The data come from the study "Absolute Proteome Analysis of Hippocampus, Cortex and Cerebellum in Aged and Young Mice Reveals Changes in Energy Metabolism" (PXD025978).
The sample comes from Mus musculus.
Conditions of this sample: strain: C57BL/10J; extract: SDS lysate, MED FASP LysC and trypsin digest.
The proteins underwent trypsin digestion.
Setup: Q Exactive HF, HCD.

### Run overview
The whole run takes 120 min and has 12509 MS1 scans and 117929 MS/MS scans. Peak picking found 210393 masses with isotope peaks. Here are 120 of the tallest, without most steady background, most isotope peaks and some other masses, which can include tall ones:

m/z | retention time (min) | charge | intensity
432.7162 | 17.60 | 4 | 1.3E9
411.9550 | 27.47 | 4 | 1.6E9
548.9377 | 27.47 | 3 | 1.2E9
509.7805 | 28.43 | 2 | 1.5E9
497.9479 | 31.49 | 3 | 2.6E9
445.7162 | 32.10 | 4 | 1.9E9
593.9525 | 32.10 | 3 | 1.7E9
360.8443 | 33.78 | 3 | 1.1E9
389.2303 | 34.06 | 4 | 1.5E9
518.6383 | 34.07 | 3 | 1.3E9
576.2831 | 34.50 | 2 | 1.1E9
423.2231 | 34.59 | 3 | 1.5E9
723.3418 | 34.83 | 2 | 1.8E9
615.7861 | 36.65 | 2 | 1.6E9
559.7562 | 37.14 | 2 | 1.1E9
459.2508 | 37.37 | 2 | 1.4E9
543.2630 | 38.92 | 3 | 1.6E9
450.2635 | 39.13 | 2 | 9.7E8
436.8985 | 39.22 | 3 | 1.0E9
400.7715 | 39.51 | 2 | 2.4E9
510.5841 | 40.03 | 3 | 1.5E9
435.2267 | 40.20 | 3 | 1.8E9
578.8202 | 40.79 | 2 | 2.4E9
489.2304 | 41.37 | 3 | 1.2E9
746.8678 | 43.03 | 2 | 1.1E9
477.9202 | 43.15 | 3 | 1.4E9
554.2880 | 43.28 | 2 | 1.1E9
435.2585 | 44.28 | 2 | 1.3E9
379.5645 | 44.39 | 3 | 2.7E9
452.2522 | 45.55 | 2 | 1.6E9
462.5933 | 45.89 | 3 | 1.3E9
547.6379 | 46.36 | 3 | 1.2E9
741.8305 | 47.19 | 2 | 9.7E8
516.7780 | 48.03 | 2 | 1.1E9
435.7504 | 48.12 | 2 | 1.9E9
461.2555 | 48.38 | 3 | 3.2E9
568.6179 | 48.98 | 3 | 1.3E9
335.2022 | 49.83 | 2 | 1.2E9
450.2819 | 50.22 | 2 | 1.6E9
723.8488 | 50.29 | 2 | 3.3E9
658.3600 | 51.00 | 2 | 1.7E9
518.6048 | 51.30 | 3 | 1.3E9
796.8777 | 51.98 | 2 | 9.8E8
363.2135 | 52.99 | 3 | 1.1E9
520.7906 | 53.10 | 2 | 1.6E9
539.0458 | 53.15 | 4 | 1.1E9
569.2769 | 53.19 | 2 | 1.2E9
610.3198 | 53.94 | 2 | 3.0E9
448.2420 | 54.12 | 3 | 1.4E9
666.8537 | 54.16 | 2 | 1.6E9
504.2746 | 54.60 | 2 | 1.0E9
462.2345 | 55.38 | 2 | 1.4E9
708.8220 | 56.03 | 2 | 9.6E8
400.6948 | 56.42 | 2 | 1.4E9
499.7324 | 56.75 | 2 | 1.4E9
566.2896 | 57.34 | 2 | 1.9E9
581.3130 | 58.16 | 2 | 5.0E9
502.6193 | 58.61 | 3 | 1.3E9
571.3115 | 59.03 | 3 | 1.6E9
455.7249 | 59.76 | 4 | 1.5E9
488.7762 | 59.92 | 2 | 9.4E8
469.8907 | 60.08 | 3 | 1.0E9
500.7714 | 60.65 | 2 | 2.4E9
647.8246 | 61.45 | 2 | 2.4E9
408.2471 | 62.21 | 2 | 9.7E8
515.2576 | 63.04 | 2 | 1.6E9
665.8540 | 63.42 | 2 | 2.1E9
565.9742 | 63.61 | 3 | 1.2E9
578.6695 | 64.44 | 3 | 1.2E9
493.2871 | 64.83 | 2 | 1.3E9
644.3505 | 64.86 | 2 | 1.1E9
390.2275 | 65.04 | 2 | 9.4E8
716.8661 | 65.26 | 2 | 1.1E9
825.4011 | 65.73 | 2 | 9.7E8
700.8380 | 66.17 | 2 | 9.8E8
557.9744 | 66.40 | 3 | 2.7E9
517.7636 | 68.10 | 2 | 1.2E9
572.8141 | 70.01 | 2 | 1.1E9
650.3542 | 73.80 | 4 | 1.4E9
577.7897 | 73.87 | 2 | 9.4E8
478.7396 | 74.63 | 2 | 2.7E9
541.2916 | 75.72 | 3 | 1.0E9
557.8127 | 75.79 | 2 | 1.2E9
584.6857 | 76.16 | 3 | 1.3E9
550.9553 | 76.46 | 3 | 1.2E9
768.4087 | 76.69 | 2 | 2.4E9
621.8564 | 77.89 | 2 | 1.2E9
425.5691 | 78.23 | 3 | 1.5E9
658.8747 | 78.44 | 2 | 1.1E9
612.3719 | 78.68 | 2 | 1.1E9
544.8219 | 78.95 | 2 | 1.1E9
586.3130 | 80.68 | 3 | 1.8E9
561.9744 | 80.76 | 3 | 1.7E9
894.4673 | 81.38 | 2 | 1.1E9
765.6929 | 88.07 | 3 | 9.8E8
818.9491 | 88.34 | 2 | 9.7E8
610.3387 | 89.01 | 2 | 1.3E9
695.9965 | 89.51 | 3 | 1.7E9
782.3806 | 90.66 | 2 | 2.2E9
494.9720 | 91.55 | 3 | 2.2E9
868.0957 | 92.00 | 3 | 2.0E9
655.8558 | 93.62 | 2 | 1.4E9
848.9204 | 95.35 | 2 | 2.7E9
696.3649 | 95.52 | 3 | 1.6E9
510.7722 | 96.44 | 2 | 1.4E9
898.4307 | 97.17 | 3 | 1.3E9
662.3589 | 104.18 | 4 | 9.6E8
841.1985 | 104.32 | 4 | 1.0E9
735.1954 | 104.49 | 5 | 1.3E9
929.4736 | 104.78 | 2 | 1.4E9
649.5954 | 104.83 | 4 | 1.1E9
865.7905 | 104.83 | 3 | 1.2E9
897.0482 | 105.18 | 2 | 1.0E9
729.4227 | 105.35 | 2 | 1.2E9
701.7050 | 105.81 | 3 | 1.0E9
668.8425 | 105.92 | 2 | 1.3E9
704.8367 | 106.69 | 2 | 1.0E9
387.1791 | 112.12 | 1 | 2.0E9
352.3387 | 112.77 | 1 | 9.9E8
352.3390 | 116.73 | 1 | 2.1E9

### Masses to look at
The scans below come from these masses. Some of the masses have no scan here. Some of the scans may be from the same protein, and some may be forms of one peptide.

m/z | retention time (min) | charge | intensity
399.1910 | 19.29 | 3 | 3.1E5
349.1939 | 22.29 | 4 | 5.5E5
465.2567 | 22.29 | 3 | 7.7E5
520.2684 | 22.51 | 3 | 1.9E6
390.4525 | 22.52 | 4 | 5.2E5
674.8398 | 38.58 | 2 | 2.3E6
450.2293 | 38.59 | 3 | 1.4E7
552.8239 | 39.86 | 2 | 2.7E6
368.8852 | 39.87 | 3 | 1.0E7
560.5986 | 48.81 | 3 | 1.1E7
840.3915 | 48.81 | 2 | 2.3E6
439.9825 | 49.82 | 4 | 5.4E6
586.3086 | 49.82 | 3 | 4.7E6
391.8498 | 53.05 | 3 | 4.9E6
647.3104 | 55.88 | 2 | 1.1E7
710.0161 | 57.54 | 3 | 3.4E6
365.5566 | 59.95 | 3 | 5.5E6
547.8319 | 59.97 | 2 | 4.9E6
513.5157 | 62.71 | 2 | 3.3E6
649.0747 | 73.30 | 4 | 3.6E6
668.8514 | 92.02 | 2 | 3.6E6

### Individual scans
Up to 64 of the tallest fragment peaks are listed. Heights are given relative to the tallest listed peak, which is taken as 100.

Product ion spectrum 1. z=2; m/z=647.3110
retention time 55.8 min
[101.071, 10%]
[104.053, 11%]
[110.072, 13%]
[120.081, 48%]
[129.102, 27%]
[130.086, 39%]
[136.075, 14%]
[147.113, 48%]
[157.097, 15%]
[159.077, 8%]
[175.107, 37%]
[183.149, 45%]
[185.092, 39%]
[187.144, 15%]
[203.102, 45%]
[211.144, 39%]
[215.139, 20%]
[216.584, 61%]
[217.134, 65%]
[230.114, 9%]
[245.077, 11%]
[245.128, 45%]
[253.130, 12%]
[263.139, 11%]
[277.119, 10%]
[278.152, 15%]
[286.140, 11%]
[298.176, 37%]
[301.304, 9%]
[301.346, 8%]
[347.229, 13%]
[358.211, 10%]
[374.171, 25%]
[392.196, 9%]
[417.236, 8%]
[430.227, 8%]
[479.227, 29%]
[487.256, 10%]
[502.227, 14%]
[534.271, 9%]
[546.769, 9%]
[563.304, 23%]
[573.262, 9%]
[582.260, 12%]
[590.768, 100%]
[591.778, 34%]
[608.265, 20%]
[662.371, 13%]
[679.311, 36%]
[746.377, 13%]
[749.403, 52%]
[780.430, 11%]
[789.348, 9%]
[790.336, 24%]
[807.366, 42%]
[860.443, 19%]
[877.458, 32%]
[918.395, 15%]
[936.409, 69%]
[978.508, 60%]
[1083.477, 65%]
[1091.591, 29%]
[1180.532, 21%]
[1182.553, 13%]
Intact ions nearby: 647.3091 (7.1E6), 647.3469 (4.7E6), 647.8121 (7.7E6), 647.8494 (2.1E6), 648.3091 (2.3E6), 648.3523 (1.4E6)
Best hit: LPFEQAESNMK
Probability: 99%
Annotated peaks: 101.071 = imm. Q; 104.053 = imm. M; 120.081 = imm. F; 129.102 = y1-H2O; 130.086 = y1-NH3; 147.113 = y1; 183.149 = a2; 211.144 = b2; 217.134 = internal PF-CO; 245.128 = internal PF; 277.119 = internal FE; 278.152 = y2; 358.211 = b3; 374.171 = internal PFE; 392.196 = y3; 479.227 = y4; 487.256 = b4; 502.227 = internal PFEQ; 582.260 = y10-NH3++; 590.768 = y10++; 608.265 = y5; 679.311 = y6; 789.348 = y7-H2O; 790.336 = y7-NH3; 807.366 = y7; 918.395 = y8-H2O; 936.409 = y8; 1083.477 = y9; 1180.532 = y10
Another precursor seems to contribute: TTLTQSVSESLK/2 at m/z 647.35, with 203.102 = b2; 347.229 = y3; 417.236 = b4; 563.304 = y5; 662.371 = y6; 749.403 = y7; 877.458 = y8; 978.508 = y9; 1091.591 = y10

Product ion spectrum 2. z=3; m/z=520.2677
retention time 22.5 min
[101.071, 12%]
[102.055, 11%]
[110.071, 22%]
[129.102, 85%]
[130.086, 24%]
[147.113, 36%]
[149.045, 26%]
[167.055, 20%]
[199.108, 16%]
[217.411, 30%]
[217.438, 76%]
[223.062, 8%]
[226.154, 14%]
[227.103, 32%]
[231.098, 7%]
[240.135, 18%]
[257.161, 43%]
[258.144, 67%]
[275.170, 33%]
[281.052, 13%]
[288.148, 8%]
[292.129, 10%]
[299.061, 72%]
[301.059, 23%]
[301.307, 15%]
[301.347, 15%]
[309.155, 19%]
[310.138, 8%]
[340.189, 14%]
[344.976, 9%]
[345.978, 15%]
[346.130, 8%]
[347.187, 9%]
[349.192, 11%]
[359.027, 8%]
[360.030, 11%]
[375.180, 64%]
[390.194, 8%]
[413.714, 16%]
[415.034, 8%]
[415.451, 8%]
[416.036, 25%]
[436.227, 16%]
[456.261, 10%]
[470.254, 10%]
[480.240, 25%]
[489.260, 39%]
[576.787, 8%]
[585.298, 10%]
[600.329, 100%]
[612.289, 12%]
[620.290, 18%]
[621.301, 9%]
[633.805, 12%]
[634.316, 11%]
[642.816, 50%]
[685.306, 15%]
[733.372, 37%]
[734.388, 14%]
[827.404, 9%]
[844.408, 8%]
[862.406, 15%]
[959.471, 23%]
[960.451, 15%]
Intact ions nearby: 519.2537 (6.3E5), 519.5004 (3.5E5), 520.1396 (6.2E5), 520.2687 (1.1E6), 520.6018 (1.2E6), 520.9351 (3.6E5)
Best hit: RMSPKPELTEDQK
Probability: 99%
Annotated peaks: 101.071 = imm. Q; 102.055 = imm. E; 129.102 = y1-H2O; 130.086 = y1-NH3; 147.113 = y1; 199.108 = internal PE-CO; 226.154 = internal PK; 227.103 = internal PE; 231.098 = internal TE; 257.161 = y2-H2O; 258.144 = y2-NH3; 275.170 = y2; 288.148 = b2; 340.189 = b6-H2O++; 347.187 = a3; 349.192 = b6++; 375.180 = b3; 390.194 = y3; 413.714 = b7++; 470.254 = b8++; 480.240 = y8++; 576.787 = b10-NH3++; 585.298 = b10++; 600.329 = b5; 620.290 = y5; 633.805 = b11-H2O++; 642.816 = b11++; 685.306 = internal PELTED; 733.372 = y6; 844.408 = y7-H2O; 862.406 = y7; 959.471 = y8

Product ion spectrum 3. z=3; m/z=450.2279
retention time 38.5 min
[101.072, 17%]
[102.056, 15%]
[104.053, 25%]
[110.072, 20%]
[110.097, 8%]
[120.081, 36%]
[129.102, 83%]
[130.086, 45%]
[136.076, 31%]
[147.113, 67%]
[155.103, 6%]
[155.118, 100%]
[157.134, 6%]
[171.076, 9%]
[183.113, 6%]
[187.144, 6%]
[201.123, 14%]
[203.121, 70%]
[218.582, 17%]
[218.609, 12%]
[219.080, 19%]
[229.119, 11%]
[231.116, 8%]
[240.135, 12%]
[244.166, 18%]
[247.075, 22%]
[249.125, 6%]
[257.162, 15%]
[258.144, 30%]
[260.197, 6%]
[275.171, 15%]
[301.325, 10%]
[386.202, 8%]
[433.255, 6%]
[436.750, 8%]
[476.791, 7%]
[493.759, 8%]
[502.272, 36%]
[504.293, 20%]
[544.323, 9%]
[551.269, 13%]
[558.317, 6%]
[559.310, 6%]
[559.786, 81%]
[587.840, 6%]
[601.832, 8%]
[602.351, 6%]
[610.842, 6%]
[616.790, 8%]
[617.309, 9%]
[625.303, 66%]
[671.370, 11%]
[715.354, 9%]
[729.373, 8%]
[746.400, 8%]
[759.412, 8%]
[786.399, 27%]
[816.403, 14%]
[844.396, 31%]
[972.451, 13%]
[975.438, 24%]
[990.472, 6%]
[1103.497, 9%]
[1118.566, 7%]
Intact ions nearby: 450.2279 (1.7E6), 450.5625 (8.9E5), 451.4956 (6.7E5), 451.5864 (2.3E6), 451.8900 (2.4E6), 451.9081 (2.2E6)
Best hit: VMDMIRAQEQK
Probability: 99%
Annotated peaks: 101.072 = imm. Q; 102.056 = imm. E; 104.053 = imm. M; 129.102 = y1-H2O; 130.086 = y1-NH3; 147.113 = y1; 203.121 = a2; 231.116 = b2; 257.162 = y2-H2O; 258.144 = y2-NH3; 275.171 = y2; 386.202 = y3-H2O; 436.750 = y7++; 493.759 = y8-NH3++; 502.272 = y8++; 551.269 = y9-NH3++; 559.786 = y9++; 616.790 = y10-NH3++; 625.303 = y10++; 759.412 = y6; 1118.566 = y9

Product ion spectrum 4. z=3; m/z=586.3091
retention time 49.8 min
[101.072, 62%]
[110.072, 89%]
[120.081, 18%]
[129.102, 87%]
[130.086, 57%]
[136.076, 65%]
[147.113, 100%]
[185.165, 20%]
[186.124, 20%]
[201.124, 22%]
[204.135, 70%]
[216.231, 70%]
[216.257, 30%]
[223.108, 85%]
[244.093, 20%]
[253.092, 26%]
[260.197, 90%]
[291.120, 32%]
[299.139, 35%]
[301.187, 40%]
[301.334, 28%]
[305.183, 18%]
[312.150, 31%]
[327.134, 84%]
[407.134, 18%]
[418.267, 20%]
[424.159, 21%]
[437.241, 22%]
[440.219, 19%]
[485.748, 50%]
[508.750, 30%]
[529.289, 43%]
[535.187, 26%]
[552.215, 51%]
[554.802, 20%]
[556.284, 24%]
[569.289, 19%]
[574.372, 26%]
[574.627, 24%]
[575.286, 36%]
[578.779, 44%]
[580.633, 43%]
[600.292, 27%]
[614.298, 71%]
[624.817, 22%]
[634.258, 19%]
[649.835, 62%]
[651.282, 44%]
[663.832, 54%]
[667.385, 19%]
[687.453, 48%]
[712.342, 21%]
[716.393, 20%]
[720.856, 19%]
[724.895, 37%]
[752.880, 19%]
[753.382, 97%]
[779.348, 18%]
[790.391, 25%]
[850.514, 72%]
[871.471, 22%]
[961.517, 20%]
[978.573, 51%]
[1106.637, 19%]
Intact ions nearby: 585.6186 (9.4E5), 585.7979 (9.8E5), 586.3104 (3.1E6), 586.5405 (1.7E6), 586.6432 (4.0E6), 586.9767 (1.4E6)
Best hit: GNHDGAVQQYIRTIGK
Probability: 99%
Annotated peaks: 101.072 = imm. Q; 110.072 = imm. H; 129.102 = y1-H2O; 130.086 = y1-NH3; 136.076 = imm. Y; 147.113 = y1; 186.124 = y2-H2O; 201.124 = y4-NH3++; 204.135 = y2; 244.093 = internal DGA; 253.092 = internal HD; 291.120 = b3-H2O; 407.134 = b4-NH3; 418.267 = y4; 424.159 = b4; 529.289 = y14+++; 535.187 = b6-NH3; 552.215 = b6; 574.372 = y5; 580.633 = prec-NH3+++; 634.258 = b7-NH3; 651.282 = b7; 667.385 = y12++; 687.453 = y6; 712.342 = b13-NH3++; 716.393 = y13-NH3++; 720.856 = b13++; 724.895 = y13++; 779.348 = b8; 850.514 = y7; 978.573 = y8; 1106.637 = y9

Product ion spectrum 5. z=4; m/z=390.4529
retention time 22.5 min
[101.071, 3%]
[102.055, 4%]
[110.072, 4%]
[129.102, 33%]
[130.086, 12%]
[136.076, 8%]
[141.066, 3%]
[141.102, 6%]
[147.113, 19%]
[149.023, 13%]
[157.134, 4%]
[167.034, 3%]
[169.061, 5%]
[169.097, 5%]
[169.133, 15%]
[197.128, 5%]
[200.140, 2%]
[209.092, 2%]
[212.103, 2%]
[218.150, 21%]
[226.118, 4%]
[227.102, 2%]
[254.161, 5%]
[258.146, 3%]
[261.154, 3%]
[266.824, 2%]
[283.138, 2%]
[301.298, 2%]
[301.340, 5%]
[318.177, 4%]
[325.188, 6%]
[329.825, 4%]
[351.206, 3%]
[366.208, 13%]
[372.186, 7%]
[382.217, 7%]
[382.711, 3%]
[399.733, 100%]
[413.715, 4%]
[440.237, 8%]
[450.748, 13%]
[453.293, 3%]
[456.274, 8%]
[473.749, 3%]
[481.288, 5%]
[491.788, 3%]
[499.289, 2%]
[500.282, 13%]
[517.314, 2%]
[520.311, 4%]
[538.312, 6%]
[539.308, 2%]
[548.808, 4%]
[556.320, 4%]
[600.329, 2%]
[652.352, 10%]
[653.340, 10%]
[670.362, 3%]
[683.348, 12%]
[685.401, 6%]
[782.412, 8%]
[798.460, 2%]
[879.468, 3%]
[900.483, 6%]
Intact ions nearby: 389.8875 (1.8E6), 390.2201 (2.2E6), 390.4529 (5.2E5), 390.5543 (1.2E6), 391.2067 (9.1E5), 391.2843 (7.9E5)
The same neutral mass as scan 2, in a different charge state and at about the same time. The peaks in common include scan 2's b5, b7++ and y1.
Best hit: RMSPKPELTEDQK
Probability: 90%
Annotated peaks: 101.071 = imm. Q; 102.055 = imm. E; 129.102 = y1-H2O; 130.086 = y1-NH3; 147.113 = y1; 258.146 = y2-NH3; 372.186 = y3-H2O; 413.715 = b7++; 600.329 = b5

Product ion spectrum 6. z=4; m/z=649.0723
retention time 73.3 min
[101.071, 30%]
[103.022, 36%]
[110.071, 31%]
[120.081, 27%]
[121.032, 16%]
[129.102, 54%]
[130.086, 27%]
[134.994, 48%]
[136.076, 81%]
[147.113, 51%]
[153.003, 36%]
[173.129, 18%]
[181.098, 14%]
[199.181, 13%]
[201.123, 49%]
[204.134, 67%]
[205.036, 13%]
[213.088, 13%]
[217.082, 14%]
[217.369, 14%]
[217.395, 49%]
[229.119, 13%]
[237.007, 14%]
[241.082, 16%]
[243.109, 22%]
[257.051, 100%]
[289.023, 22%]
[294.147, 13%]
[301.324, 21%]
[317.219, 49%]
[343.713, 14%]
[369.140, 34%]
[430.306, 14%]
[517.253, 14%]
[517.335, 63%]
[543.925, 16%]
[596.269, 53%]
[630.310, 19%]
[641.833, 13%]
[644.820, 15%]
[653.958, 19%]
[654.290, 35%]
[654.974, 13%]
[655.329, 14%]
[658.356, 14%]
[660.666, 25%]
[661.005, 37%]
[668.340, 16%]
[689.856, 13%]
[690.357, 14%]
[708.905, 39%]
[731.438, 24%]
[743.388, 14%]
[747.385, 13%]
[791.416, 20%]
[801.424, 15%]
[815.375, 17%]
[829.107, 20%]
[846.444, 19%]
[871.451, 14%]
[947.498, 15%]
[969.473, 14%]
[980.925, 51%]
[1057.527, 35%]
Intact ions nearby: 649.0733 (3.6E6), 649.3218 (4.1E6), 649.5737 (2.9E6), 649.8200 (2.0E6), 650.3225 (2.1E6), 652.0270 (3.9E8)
Best hit: QEQIDIRHLGHCTDTDDVSLLGK
Probability: 90%
Annotated peaks: 101.071 = a1; 110.071 = imm. H; 129.102 = y1-H2O; 130.086 = y1-NH3; 147.113 = y1; 204.134 = y2; 241.082 = b2-NH3; 317.219 = y3; 369.140 = b3-NH3; 430.306 = y4; 517.335 = y5; 596.269 = b5-H2O; 644.820 = prec-NH3++++; 655.329 = b11-H2O++; 660.666 = y18+++; 661.005 = y18+++ isotope; 731.438 = y7; 815.375 = b14-NH3++; 846.444 = y8; 947.498 = y9; 980.925 = b17-NH3++

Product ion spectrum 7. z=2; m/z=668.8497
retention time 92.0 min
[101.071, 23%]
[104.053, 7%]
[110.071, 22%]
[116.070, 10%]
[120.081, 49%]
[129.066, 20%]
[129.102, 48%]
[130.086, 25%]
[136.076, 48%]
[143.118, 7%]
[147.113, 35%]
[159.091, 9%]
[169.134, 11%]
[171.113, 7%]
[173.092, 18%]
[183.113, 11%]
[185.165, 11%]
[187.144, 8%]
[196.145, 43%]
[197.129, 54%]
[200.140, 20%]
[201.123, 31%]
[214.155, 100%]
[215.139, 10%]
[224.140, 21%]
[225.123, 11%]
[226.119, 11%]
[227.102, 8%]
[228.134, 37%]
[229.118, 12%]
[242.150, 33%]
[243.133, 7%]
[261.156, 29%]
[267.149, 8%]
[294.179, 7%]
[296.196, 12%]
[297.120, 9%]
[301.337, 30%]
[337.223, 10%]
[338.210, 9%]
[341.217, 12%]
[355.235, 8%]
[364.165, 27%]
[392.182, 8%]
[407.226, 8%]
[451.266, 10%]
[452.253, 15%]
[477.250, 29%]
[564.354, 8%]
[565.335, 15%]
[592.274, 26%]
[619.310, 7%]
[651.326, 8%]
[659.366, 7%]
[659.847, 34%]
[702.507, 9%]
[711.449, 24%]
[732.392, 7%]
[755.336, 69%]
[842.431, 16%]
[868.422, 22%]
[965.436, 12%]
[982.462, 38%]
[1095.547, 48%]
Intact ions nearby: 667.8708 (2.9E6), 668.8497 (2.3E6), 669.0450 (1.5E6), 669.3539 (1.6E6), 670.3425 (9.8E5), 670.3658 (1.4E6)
Best hit: QILNIYDLCNK
Probability: 99%
Annotated peaks: 101.071 = a1; 129.102 = y1-H2O; 130.086 = y1-NH3; 136.076 = imm. Y; 147.113 = y1; 200.140 = internal LN-CO; 201.123 = internal DL-CO; 214.155 = a2; 224.140 = b2-H2O; 225.123 = b2-NH3; 228.134 = internal LN; 229.118 = internal DL; 242.150 = b2; 261.156 = y2; 337.223 = b3-H2O; 338.210 = b3-NH3; 341.217 = internal ILN; 355.235 = b3; 364.165 = y3; 392.182 = internal IYD; 451.266 = b4-H2O; 452.253 = b4-NH3; 477.250 = y4; 564.354 = b5-H2O; 565.335 = b5-NH3; 592.274 = y5; 659.847 = prec-H2O++; 755.336 = y6; 842.431 = b7-H2O; 868.422 = y7; 965.436 = y8-NH3; 982.462 = y8; 1095.547 = y9

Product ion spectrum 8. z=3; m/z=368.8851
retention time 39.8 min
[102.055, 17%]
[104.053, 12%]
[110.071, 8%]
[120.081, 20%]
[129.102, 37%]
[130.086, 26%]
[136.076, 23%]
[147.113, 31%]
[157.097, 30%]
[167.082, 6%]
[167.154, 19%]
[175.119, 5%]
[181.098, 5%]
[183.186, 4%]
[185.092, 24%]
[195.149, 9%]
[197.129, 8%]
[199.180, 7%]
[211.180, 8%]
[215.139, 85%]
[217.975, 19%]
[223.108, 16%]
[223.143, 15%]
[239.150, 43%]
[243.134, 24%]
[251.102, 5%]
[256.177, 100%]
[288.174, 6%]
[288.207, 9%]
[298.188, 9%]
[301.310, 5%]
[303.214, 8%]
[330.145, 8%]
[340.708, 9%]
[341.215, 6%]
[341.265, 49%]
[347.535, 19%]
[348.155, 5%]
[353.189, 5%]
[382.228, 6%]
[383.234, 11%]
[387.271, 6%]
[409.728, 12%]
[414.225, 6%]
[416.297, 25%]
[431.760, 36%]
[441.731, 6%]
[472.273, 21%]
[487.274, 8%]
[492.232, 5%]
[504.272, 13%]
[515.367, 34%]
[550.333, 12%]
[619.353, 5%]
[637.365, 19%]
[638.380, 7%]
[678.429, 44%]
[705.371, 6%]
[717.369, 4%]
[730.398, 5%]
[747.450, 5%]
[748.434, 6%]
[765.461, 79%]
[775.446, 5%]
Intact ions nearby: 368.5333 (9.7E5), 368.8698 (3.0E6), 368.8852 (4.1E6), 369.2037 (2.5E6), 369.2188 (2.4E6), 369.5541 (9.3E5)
Best hit: LEPSYVIRK
Probability: 99%
Annotated peaks: 102.055 = imm. E; 129.102 = y1-H2O; 130.086 = y1-NH3; 136.076 = imm. Y; 147.113 = y1; 215.139 = a2; 243.134 = b2; 288.174 = y7+++; 303.214 = y2; 330.145 = internal PSY-H2O; 348.155 = internal PSY; 383.234 = y6++; 416.297 = y3; 431.760 = y7++; 487.274 = y8-H2O++; 515.367 = y4; 678.429 = y5; 747.450 = y6-H2O; 748.434 = y6-NH3; 765.461 = y6

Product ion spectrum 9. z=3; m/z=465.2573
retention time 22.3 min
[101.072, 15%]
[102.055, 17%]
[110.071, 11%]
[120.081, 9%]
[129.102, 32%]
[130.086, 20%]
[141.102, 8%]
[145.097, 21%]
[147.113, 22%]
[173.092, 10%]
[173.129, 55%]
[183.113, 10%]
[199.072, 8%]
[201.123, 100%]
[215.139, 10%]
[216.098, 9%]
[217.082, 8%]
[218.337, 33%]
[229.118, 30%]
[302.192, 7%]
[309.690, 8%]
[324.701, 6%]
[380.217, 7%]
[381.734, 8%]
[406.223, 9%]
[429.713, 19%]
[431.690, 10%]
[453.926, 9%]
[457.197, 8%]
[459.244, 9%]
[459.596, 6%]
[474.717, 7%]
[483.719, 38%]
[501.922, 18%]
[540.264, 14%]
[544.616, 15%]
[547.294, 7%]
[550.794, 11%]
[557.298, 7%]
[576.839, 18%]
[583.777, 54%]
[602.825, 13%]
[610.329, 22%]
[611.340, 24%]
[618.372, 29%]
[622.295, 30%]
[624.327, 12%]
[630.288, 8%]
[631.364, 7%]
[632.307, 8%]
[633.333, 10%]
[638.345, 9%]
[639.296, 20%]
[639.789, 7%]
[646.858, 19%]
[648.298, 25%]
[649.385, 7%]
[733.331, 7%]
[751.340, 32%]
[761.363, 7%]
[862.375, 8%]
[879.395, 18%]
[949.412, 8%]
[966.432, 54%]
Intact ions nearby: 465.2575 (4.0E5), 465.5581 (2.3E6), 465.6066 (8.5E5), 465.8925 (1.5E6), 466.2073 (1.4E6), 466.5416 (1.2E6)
Best hit: TASSREIRQAFK
Probability: 99%
Annotated peaks: 101.072 = imm. Q; 102.055 = imm. E; 120.081 = imm. F; 129.102 = y1-H2O; 130.086 = y1-NH3; 145.097 = a2; 147.113 = y1; 173.092 = b2; 183.113 = y3++; 381.734 = y6++; 550.794 = b10++; 602.825 = y10-NH3++; 611.340 = y10++; 624.327 = b11++; 632.307 = b6; 638.345 = y11-NH3++; 646.858 = y11++; 649.385 = y5

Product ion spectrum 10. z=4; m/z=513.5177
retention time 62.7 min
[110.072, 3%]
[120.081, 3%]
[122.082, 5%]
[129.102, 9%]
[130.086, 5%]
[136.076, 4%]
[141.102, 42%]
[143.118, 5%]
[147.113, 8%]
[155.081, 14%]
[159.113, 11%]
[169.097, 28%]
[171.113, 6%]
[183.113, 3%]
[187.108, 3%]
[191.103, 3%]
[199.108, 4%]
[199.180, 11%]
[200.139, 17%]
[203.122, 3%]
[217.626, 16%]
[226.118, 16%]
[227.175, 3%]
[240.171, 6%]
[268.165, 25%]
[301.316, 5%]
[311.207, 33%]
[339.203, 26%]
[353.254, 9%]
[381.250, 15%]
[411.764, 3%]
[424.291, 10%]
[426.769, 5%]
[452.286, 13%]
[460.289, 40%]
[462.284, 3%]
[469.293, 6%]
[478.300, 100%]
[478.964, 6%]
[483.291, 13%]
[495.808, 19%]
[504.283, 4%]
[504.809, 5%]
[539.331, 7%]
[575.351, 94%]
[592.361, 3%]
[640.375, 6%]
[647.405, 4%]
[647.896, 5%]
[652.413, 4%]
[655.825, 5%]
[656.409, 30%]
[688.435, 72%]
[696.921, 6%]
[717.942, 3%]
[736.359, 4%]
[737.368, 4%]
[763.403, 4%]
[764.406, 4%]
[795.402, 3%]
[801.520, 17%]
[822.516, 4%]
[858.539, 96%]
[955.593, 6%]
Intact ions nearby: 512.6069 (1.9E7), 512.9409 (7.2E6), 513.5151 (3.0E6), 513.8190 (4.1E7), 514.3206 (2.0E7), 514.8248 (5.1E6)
Best hit: APVLNKTETVGMTDAQTFK
Probability: 30%
Competing matches: anything else 70%
Annotated peaks: 120.081 = imm. F; 129.102 = y1-H2O; 130.086 = y1-NH3; 141.102 = a2; 147.113 = y1; 169.097 = b2; 240.171 = a3; 268.165 = b3; 353.254 = a4; 381.250 = b4

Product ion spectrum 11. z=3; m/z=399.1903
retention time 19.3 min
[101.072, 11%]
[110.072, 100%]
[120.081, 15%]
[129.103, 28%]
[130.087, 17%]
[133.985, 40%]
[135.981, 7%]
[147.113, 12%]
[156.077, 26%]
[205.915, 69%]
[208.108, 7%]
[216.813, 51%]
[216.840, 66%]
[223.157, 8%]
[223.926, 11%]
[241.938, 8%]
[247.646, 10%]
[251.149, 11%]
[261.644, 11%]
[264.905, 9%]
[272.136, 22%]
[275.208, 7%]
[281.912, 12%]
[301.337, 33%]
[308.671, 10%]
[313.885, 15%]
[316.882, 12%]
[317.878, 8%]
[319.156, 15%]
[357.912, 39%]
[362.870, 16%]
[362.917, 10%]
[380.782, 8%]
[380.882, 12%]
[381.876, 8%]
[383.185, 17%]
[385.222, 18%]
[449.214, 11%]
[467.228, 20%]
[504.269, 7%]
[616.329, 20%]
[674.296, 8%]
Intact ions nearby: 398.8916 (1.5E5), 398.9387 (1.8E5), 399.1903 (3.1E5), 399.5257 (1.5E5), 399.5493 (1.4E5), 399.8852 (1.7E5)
Best hit: RDLHDQFQH
Probability: 98%
Annotated peaks: 101.072 = imm. Q; 110.072 = imm. H; 120.081 = imm. F; 156.077 = y1; 261.644 = b4++; 272.136 = b2; 319.156 = b5++; 383.185 = b6++; 385.222 = b3; 504.269 = b4-H2O; 674.296 = y5

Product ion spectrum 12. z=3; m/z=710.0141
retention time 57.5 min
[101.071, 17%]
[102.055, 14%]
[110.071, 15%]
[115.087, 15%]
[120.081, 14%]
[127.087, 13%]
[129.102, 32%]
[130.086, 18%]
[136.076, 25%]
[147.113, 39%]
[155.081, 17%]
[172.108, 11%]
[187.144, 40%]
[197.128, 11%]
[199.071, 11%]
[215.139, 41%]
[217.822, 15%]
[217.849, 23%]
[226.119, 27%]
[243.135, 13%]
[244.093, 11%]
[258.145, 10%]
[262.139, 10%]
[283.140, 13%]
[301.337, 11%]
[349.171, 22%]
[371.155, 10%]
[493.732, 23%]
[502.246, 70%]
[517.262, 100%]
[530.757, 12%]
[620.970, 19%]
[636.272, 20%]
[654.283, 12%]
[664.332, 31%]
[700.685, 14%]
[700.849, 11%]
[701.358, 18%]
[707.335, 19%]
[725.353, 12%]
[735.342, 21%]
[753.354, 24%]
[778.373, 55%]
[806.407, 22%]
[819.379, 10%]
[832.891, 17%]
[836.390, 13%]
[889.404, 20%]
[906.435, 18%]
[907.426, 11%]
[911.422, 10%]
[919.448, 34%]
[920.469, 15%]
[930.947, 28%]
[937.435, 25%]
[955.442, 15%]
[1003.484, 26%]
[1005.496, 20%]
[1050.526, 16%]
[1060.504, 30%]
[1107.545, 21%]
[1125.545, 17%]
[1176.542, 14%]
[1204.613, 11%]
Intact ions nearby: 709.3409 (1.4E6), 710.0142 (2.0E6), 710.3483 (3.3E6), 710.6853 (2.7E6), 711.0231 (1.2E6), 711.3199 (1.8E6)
Best hit: ESVNSHVTTLGPQNFPASDK
Probability: 99%
Annotated peaks: 101.071 = imm. Q; 102.055 = a1; 110.071 = imm. H; 120.081 = imm. F; 127.087 = internal GP-CO; 129.102 = y1-H2O; 130.086 = y1-NH3; 147.113 = y1; 155.081 = internal GP; 187.144 = internal TL-CO; 197.128 = internal TL-H2O; 199.071 = b2-H2O; 215.139 = internal TL; 226.119 = internal PQ; 262.139 = y2; 283.140 = internal GPQ; 349.171 = y3; 371.155 = internal PASD; 493.732 = y9-NH3++; 502.246 = y9++; 517.262 = y5; 530.757 = y10++; 636.272 = b6-H2O; 654.283 = b6; 664.332 = y6; 725.353 = a7; 735.342 = b7-H2O; 753.354 = b7; 778.373 = y7; 836.390 = b8-H2O; 889.404 = y8-NH3; 906.435 = y8; 937.435 = b9-H2O; 955.442 = b9; 1003.484 = y9; 1050.526 = b10-H2O; 1060.504 = y10; 1107.545 = b11-H2O; 1125.545 = b11

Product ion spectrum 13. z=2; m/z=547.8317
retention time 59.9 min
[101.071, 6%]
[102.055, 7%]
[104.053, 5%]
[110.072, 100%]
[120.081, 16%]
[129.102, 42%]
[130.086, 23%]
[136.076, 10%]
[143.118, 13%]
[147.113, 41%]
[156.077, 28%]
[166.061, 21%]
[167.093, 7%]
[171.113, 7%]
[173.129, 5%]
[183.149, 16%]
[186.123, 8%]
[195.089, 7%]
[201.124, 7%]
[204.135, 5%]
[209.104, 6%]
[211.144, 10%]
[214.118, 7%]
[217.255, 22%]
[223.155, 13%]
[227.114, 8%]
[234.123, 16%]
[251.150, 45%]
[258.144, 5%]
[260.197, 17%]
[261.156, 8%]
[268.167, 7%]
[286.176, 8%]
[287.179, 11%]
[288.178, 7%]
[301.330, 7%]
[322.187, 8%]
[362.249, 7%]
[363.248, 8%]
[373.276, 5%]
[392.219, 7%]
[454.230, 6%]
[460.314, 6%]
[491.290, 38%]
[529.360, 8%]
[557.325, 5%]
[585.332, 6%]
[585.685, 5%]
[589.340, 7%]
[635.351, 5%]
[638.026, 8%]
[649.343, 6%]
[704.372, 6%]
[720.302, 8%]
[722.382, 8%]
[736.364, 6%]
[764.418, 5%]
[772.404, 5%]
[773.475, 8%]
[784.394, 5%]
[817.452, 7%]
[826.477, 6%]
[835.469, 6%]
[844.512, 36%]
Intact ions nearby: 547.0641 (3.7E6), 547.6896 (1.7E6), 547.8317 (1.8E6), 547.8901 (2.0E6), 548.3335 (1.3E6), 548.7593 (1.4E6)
Best hit: LHAEAISLLK
Probability: 99%
Annotated peaks: 102.055 = imm. E; 110.072 = imm. H; 129.102 = y1-H2O; 130.086 = y1-NH3; 147.113 = y1; 173.129 = internal IS-CO; 201.124 = internal IS; 209.104 = internal HA; 223.155 = a2; 251.150 = b2; 260.197 = y2; 322.187 = b3; 460.314 = y4; 491.290 = y9++; 635.351 = b6; 704.372 = b7-H2O; 722.382 = b7; 773.475 = y7; 817.452 = b8-H2O; 835.469 = b8; 844.512 = y8

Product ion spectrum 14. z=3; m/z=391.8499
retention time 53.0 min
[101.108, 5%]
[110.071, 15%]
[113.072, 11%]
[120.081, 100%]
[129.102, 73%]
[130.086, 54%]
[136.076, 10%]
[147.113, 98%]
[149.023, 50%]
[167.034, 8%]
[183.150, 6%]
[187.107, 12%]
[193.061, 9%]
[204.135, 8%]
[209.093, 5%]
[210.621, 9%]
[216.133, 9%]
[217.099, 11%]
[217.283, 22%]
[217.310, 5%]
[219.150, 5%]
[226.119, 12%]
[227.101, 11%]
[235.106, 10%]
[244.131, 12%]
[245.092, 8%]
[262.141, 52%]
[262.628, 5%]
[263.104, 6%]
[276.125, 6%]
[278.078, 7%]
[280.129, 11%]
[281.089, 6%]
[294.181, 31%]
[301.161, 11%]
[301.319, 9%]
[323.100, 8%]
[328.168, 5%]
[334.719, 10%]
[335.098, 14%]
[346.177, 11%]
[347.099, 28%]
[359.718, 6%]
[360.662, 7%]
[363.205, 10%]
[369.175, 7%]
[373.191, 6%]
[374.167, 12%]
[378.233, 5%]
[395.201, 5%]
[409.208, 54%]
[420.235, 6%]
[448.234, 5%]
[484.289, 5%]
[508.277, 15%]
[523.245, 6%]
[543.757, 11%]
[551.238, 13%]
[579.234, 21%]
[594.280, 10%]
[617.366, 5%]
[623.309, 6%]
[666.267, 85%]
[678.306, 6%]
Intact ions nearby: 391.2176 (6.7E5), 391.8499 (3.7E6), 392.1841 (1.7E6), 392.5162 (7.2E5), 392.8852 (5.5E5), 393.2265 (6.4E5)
Best hit: SGRFCDVFDK
Probability: 99%
Annotated peaks: 101.108 = imm. K; 120.081 = imm. F; 129.102 = y1-H2O; 130.086 = y1-NH3; 147.113 = y1; 235.106 = internal FD-CO; 244.131 = y2-H2O; 262.141 = y2; 263.104 = internal FD; 276.125 = b5++; 301.161 = b3; 374.167 = b7-H2O++; 409.208 = y3; 420.235 = a4; 448.234 = b4; 508.277 = y4; 523.245 = a5; 543.757 = y9++; 551.238 = b5; 623.309 = y5; 666.267 = b6

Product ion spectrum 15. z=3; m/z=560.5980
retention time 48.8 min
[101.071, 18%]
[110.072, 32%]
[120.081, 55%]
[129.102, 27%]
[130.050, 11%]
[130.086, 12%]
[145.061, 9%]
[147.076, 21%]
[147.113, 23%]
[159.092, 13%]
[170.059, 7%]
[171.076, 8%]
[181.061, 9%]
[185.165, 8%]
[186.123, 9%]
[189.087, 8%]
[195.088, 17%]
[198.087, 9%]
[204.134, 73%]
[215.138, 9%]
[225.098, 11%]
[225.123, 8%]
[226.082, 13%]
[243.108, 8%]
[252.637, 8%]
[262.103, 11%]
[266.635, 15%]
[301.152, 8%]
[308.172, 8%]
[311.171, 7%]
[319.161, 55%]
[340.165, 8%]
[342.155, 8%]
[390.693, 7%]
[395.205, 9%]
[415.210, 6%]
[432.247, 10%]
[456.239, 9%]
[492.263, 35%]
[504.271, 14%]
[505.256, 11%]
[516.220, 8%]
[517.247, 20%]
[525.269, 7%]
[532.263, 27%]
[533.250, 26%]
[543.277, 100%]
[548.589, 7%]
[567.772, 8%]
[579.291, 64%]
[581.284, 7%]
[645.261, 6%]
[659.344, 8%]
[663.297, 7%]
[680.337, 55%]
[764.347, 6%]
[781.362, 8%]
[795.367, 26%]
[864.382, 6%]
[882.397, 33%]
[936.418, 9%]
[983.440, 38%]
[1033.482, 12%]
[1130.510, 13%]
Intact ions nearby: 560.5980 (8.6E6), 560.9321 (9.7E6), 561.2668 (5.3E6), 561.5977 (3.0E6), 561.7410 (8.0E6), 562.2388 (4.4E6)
Best hit: QNLGHFTSDTSSRMV
Probability: 99%
Annotated peaks: 101.071 = a1; 110.072 = imm. H; 120.081 = imm. F; 171.076 = internal TS-H2O; 189.087 = internal TS; 195.088 = internal GH; 225.098 = b2-H2O; 226.082 = b2-NH3; 243.108 = b2; 266.635 = b5-H2O++; 308.172 = internal LGH; 340.165 = b6-H2O++; 342.155 = internal GHF; 390.693 = b7-H2O++; 395.205 = b4-H2O; 492.263 = y4; 532.263 = b5-H2O; 533.250 = b5-NH3; 579.291 = y5; 680.337 = y6; 781.362 = b7-NH3; 795.367 = y7; 864.382 = y8-H2O; 882.397 = y8; 983.440 = y9; 1130.510 = y10

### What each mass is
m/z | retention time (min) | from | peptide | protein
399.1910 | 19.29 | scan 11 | RDLHDQFQH | Vps11
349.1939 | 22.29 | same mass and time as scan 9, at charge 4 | TASSREIRQAFK | Dnajc10
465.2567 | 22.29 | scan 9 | TASSREIRQAFK | Dnajc10
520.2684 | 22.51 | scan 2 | RMSPKPELTEDQK | Cetn2
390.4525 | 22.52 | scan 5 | RMSPKPELTEDQK | Cetn2
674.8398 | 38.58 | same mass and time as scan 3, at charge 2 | VMDMIRAQEQK | Vps11
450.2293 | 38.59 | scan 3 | VMDMIRAQEQK | Vps11
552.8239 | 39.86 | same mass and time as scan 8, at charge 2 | LEPSYVIRK | Vps11
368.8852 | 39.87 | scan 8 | LEPSYVIRK | Vps11
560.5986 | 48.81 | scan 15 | QNLGHFTSDTSSRMV | Tmeff1
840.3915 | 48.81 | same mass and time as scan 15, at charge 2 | QNLGHFTSDTSSRMV | Tmeff1
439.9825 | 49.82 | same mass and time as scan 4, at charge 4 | GNHDGAVQQYIRTIGK | Vps11
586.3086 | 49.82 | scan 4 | GNHDGAVQQYIRTIGK | Vps11
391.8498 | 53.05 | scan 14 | SGRFCDVFDK | Vps11
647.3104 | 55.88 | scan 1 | LPFEQAESNMK | Vps11
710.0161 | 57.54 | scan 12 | ESVNSHVTTLGPQNFPASDK | Dnajc10
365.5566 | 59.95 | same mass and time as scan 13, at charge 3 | LHAEAISLLK | Vps11
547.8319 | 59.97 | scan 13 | LHAEAISLLK | Vps11
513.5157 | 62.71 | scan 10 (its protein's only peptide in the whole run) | APVLNKTETVGMTDAQTFK (only a guess) | Ankrd26, if the peptide is right (rests on one peptide)
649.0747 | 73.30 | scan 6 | QEQIDIRHLGHCTDTDDVSLLGK | Tmeff1
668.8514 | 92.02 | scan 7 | QILNIYDLCNK | Vps11

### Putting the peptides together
- Scans 1, 3, 4, 7, 8, 11, 13 and 14: 8 peptides of Vacuolar protein sorting-associated protein 11 homolog (Vps11, Q91W86). These scans cover residues 309-319, 402-426, 536-546, 646-665 and 867-886 of its 941 residues.
- Scans 6 and 15: 2 peptides of Tomoregulin-1 (Tmeff1, Q6PFE7). These scans cover residues 216-238 and 358-372 of its 372 residues.
- Scans 9 and 12: 2 peptides of DnaJ homolog subfamily C member 10 (Dnajc10, Q9DC23). These scans cover residues 45-56 and 449-468 of its 793 residues.